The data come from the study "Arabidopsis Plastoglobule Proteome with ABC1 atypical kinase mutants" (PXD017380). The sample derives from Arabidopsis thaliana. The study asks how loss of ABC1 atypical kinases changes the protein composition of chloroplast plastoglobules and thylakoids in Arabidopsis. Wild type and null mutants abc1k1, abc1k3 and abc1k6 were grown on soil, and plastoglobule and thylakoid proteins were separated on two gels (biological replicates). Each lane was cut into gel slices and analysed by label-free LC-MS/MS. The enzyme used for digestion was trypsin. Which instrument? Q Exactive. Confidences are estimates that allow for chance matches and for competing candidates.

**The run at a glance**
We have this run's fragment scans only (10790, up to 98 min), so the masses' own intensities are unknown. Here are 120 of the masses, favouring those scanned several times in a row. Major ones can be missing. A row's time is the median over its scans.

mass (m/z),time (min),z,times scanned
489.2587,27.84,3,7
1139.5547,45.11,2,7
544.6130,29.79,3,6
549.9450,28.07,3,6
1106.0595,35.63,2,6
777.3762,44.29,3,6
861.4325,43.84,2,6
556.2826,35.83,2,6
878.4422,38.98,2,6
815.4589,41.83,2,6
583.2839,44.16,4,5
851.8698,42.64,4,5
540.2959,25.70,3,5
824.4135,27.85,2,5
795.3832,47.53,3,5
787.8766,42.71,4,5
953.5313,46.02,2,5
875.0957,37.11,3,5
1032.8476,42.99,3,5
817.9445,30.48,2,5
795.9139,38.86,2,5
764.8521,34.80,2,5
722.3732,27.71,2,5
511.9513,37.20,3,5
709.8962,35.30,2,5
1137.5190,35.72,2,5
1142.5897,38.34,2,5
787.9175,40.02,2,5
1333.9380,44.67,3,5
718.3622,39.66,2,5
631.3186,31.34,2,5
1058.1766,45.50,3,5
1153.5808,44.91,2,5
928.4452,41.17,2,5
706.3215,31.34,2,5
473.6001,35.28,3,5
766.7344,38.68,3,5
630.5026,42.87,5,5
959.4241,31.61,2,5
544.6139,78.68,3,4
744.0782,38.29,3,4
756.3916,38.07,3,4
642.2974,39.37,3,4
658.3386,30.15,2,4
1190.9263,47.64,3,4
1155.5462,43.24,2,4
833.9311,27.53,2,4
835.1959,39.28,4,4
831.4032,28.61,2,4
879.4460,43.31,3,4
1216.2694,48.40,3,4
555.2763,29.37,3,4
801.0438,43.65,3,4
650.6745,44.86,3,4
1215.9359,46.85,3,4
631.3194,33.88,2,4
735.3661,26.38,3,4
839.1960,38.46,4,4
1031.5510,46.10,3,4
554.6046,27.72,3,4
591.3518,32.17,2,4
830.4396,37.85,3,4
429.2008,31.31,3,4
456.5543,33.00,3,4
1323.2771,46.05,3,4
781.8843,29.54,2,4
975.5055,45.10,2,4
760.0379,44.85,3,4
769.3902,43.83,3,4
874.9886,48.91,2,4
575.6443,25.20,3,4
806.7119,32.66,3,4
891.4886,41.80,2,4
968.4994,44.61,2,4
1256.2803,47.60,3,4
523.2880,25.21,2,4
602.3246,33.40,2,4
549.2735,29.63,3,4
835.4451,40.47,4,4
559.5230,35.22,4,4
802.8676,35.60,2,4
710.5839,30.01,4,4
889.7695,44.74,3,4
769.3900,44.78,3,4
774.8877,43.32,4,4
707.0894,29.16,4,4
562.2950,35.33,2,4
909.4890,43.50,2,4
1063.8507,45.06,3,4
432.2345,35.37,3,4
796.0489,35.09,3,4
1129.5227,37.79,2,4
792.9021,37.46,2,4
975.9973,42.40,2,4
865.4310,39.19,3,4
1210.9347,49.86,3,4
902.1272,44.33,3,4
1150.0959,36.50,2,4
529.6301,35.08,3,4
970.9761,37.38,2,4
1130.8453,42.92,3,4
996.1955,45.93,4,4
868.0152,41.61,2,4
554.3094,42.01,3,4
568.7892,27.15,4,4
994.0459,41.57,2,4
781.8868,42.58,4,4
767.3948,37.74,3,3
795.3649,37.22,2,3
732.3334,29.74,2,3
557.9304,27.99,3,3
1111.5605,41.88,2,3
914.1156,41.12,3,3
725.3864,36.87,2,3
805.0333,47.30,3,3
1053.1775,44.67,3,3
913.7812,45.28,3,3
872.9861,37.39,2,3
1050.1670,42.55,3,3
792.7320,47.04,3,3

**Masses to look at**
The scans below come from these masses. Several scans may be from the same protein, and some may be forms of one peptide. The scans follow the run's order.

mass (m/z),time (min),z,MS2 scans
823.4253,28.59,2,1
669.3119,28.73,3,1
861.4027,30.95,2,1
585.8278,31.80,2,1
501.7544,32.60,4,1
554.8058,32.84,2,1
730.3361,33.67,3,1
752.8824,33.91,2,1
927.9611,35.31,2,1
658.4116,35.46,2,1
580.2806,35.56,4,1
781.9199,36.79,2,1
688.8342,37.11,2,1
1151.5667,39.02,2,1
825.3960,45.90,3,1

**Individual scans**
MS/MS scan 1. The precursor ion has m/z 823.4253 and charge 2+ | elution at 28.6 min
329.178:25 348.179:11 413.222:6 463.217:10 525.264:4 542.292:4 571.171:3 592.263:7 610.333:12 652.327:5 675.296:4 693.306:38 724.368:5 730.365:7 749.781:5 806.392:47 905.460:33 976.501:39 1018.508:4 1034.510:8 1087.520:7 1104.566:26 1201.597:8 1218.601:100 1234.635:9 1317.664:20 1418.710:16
Possible sequences:
- LNTVNQAVITEDGSGK (99%)
Protein: Peptidyl-prolyl cis-trans isomerase CYP37, chloroplastic (CYP37, P82869)
Peaks accounted for: 1218.601 y12 | 806.392 y8 | 976.501 y10 | 693.306 y7 | 905.460 y9 | 1104.566 y11 | 329.178 b3 | 1317.664 y13 | 1418.710 y14 | 463.217 y5 | 1087.520 y11-NH3 | 592.263 y6 | 724.368 b7-NH3 | 525.264 b5-NH3 | 542.292 b5 | 675.296 y7-H2O

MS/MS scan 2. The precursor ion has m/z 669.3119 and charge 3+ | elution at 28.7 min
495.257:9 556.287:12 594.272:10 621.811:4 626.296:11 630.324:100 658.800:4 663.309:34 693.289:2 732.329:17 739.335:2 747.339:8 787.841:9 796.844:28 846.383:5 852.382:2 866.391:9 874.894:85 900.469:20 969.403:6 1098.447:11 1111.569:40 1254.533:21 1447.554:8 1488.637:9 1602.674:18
Possible sequences:
- EKGVEFEYREEDFSNK (99%)
Protein: Glutathione S-transferase U20 (GSTU20, Q8L7C9)
Peaks accounted for: 874.894 y14 2+ | 663.309 precursor-H2O 3+ | 796.844 y12 2+ | 732.329 y11 2+ | 626.296 y15 3+ | 594.272 y9 2+ | 787.841 y12-H2O 2+ | 495.257 y4 | 747.339 b12-H2O 2+ | 846.383 y13 2+ | 658.800 y10 2+ | 739.335 y6

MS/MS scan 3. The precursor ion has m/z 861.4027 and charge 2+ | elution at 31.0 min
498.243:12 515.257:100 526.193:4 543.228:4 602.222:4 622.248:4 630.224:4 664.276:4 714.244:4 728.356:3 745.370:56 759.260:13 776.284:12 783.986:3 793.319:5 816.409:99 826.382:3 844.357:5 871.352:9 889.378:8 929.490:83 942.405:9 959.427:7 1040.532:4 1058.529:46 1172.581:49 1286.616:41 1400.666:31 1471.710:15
Possible sequences:
- SYANNNELAVMPQDR (99%)
Protein: PsbP domain-containing protein 1, chloroplastic (PPD1, O23403)
Peaks accounted for: 515.257 y4 | 816.409 y7 | 929.490 y8 | 745.370 y6 | 1172.581 y10 | 1058.529 y9 | 1286.616 y11 | 1400.666 y12 | 1471.710 y13 | 776.284 b7-NH3 | 498.243 y4-NH3 | 889.378 b8-NH3 | 959.427 b9-H2O | 793.319 b7 | 1040.532 y9-H2O | 664.276 b6 | 728.356 y6-NH3

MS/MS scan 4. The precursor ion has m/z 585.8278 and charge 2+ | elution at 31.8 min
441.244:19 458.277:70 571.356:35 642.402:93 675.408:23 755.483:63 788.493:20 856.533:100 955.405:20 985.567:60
Possible sequences:
- NAETLAIPSVR (99%)
Protein: hypothetical protein (AN1_LOCUS8576, A0A5S9X0A3)
Peaks accounted for: 856.533 y8 | 642.402 y6 | 458.277 y4 | 755.483 y7 | 985.567 y9 | 571.356 y5 | 441.244 y4-NH3

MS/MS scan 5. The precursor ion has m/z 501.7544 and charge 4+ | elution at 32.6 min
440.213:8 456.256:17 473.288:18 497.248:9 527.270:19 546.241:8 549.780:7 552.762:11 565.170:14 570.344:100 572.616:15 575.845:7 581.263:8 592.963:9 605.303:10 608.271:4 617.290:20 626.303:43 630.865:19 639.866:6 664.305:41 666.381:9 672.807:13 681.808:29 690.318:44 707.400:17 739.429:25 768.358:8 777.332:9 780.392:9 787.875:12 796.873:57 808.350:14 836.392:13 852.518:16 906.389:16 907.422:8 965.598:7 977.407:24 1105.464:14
Possible sequences:
- NIAIGGVQEEVYHPNALR and an aluminium ion in place of three protons (+23.958 Da), position not fixed by the fragments (40%)
- something else (60%)
Protein: Aquaporin TIP1-2 (TIP1-2, Q41963), if the peptide is right
Peaks accounted for: 570.344 y5 | 796.873 y14 2+ | 690.318 y11 2+ | 681.808 y11-NH3 2+ | 617.290 y10-H2O 2+ | 473.288 y4 | 707.400 y6 | 456.256 y4-NH3 | 787.875 y14-H2O 2+ | 497.248 precursor-H2O 4+ | 592.963 y16 3+ | 768.358 y13 2+ | 549.780 y9 2+

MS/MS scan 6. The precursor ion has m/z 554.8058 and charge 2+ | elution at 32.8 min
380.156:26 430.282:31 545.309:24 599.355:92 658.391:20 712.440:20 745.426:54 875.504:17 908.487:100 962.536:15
Possible sequences:
- SIYSIDGVVR (99%)
Protein: NifU-like protein 4, mitochondrial (NIFU4, Q9LIG6)
Peaks accounted for: 908.487 y8 | 745.426 y7 | 430.282 y4 | 545.309 y5 | 658.391 y6

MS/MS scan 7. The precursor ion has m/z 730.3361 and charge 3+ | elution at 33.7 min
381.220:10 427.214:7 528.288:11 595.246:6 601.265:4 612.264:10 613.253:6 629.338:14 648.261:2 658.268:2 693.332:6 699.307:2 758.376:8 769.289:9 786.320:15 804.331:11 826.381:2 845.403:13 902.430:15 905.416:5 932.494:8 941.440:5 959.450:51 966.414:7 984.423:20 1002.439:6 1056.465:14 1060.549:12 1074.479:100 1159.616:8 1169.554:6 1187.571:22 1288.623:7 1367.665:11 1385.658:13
Possible sequences:
- GTGTANQC[+71.0371]PTIDGGSETFSFK (90%)
Protein: Oxygen-evolving enhancer protein 1-1, chloroplastic (PSBO1, P23321) (or a close relative)
Peaks accounted for: 1074.479 y10 | 959.450 y9 | 1187.571 y11 | 984.423 b10-H2O | 902.430 y8 | 786.320 b8-H2O | 629.338 y5 | 1056.465 y10-H2O | 1385.658 y13 | 845.403 y7 | 804.331 b8 | 528.288 y4 | 1367.665 y13-H2O | 612.264 b7-H2O | 381.220 y3 | 758.376 y6 | 1288.623 y12 | 613.253 b7-NH3 | 1002.439 b10 | 693.332 y13 2+ | 1169.554 y11-H2O | 941.440 y9-H2O

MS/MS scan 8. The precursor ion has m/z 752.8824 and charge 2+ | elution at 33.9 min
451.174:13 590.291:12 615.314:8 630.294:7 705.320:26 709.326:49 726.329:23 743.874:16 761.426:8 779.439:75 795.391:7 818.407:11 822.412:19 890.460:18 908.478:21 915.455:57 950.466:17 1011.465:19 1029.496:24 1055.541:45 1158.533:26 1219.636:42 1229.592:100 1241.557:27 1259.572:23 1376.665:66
Possible sequences:
- KFC[+71.0371]FEPTSFTVK (90%)
Protein: Oxygen-evolving enhancer protein 1-1, chloroplastic (PSBO1, P23321) (or a close relative)
Peaks accounted for: 1229.592 y10 | 779.439 y7 | 1376.665 y11 | 1055.541 y9 | 1241.557 b10-H2O | 1158.533 b9 | 1259.572 b10 | 726.329 b5 | 908.478 y8 | 1011.465 b8 | 890.460 y8-H2O | 743.874 precursor-H2O 2+ | 761.426 y7-H2O | 630.294 b10 2+

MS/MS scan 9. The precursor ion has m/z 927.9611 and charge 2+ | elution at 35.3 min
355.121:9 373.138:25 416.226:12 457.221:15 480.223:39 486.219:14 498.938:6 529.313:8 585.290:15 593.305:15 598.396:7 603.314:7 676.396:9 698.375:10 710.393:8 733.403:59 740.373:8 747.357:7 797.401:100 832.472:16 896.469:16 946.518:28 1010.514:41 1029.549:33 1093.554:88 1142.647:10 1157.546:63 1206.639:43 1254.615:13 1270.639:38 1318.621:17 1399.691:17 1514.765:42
Possible sequences:
- LVDEQIM[Oxidation]NVGFISM[Oxidation]AR (99%)
Protein: Glutathione S-transferase U5 (GSTU5, P46421)
Peaks accounted for: 797.401 y7 | 1093.554 y10-CH4SO | 1157.546 y10 | 733.403 y7-CH4SO | 1206.639 y11-CH4SO | 1010.514 y9 | 480.223 y4 | 1270.639 y11 | 946.518 y9-CH4SO | 373.138 int(DEQ) | 832.472 y8-CH4SO | 896.469 y8 | 593.305 y5 | 585.290 b5 | 486.219 int(DEQI) | 416.226 y4-CH4SO | 698.375 b6 | 740.373 y6 | 529.313 y5-CH4SO

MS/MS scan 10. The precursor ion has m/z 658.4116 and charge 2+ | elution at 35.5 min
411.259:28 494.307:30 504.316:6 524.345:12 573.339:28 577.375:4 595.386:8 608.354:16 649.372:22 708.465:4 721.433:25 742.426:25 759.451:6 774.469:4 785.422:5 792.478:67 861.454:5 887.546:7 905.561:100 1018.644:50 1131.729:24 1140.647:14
Possible sequences:
- SPLLLALNPIHK (99%)
Protein: Glutathione S-transferase U5 (GSTU5, P46421)
Peaks accounted for: 905.561 y8 | 792.478 y7 | 1018.644 y9 | 494.307 y4 | 411.259 b4 | 721.433 y6 | 1131.729 y10 | 608.354 y5 | 524.345 b5 | 595.386 b6 | 577.375 b6-H2O | 708.465 b7

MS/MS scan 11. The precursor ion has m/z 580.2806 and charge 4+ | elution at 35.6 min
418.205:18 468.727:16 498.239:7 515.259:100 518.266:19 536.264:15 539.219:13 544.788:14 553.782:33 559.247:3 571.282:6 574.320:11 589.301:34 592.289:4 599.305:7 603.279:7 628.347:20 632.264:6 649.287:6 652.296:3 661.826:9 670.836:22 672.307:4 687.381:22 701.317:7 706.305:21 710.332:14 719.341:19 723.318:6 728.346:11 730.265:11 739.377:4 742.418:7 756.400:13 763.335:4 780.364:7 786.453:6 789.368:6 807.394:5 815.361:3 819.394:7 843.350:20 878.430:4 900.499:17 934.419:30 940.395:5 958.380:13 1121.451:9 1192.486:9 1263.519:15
Possible sequences:
- FKEEDGIDYAAVTVQLPGGER with an aluminium ion in place of three protons (+23.958 Da); the site is not settled (90%)
Protein: Oxygen-evolving enhancer protein 1-1, chloroplastic (PSBO1, P23321) (or a close relative)
Peaks accounted for: 515.259 y5 | 706.305 b6 | 628.347 y6 | 418.205 y4 | 1263.519 b11 | 756.400 y7 | 958.380 b8 | 1192.486 b10 | 1121.451 b9 | 819.394 b7 | 498.239 y5-NH3 | 723.318 b13-H2O 2+ | 649.287 b5 | 632.264 b11 2+ | 739.377 y7-NH3

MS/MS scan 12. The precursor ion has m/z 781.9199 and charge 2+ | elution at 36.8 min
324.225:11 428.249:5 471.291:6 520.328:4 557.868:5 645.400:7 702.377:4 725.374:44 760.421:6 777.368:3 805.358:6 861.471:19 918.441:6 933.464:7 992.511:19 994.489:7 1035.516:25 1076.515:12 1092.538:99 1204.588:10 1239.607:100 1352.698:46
Possible sequences:
- LPLFGC[+71.0371]TDSAQVLK (90%)
Protein: Ribulose bisphosphate carboxylase small subunit 1A, chloroplastic (RBCS-1A, P10795) (or a close relative)
Peaks accounted for: 1239.607 y11 | 1092.538 y10 | 1352.698 y12 | 725.374 y13 2+ | 1035.516 y9 | 861.471 y8 | 1076.515 b10 | 324.225 b3 | 1204.588 b11 | 645.400 y6 | 471.291 b4 | 760.421 y7 | 918.441 b8 | 702.377 b6

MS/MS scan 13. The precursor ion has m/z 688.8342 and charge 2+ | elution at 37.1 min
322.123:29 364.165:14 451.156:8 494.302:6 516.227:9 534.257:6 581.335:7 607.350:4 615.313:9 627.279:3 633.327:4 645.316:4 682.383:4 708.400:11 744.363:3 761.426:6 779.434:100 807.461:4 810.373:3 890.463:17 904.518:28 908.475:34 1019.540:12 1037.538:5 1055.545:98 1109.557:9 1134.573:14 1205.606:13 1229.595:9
Relative to scan 8, the neutral mass is about 128.10 Da lighter. The peaks in common include that scan's y7, y8, y9 and y10.
Possible sequences:
- FC[+71.0371]FEPTSFTVK (90%)
Protein: Oxygen-evolving enhancer protein 1-1, chloroplastic (PSBO1, P23321) (or a close relative)
Peaks accounted for: 779.434 y7 | 1055.545 y9 | 908.475 y8 | 322.123 b2 | 890.463 y8-H2O | 1229.595 y10 | 581.335 y5 | 761.426 y7-H2O | 494.302 y4 | 534.257 int(PTSFT) | 1037.538 y9-H2O | 682.383 y6 | 633.327 int(PTSFTV)

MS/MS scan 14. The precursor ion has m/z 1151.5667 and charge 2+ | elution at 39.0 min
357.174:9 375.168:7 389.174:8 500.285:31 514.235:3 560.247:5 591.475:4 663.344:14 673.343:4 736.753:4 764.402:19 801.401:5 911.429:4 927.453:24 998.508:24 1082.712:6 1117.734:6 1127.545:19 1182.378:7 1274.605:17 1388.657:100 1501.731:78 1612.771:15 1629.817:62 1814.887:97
Possible sequences:
- LSC[+71.0371]LGQQINFEAYTYPVER (90%)
Protein: Thylakoid lumenal 29 kDa protein, chloroplastic (TL29, P82281)
Peaks accounted for: 1388.657 y11 | 1814.887 y15 | 1501.731 y12 | 1629.817 y13 | 500.285 y4 | 998.508 y8 | 927.453 y7 | 1127.545 y9 | 764.402 y6 | 1274.605 y10 | 1612.771 y13-NH3 | 663.344 y5 | 375.168 b3 | 801.401 b7 | 673.343 b6

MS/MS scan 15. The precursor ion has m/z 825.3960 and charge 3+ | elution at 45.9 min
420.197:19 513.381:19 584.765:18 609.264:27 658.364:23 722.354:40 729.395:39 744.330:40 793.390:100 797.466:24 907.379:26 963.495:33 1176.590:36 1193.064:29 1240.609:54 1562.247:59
Possible sequences:
- DVPESIAMDYIGGYAVALDM[Oxidation]TAR (60%)
- something else (40%)
Protein: Oxaloacetate tautomerase FAHD1, mitochondrial (FAHD1, Q93ZE5), if the peptide is right
Peaks accounted for: 793.390 y7 | 1240.609 y12 | 722.354 y6 | 729.395 y7-CH4SO | 963.495 y9 | 609.264 y5

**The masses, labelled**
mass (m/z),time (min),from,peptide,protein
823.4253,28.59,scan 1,LNTVNQAVITEDGSGK,CYP37
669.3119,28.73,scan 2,EKGVEFEYREEDFSNK,GSTU20
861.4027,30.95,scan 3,SYANNNELAVMPQDR,PPD1
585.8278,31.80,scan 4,NAETLAIPSVR,hypothetical protein (A0A5S9X0A3)
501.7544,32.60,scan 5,NIAIGGVQEEVYHPNALR + an aluminium ion in place of three protons (+23.958 Da) (site open) (only a guess),"TIP1-2, if the peptide is right"
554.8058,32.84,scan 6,SIYSIDGVVR,NIFU4
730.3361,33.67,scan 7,GTGTANQC[+71.0371]PTIDGGSETFSFK,PSBO1 (or a close relative)
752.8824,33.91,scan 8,KFC[+71.0371]FEPTSFTVK,PSBO1 (or a close relative)
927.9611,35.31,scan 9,LVDEQIM[Oxidation]NVGFISM[Oxidation]AR,GSTU5
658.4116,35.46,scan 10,SPLLLALNPIHK,GSTU5
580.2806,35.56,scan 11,"FKEEDGIDYAAVTVQLPGGER and an aluminium ion in place of three protons (+23.958 Da), position not fixed by the fragments",PSBO1 (or a close relative)
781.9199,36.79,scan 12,LPLFGC[+71.0371]TDSAQVLK,RBCS-1A (or a close relative)
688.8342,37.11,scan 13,FC[+71.0371]FEPTSFTVK,PSBO1 (or a close relative)
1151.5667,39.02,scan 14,LSC[+71.0371]LGQQINFEAYTYPVER,TL29
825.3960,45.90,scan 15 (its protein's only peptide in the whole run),DVPESIAMDYIGGYAVALDM[Oxidation]TAR (uncertain),"FAHD1, if the peptide is right (rests on one peptide)"

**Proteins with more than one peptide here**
- Scans 7, 8, 11 and 13: 4 peptides of Oxygen-evolving enhancer protein 1-1, chloroplastic (PSBO1, P23321). These scans cover residues 107-127, 135-146 and 188-208 of its 332 residues. Each could also come from a close relative.
- Scans 9 and 10: 2 peptides of Glutathione S-transferase U5 (GSTU5, P46421). These scans cover residues 43-54 and 102-117 of its 224 residues.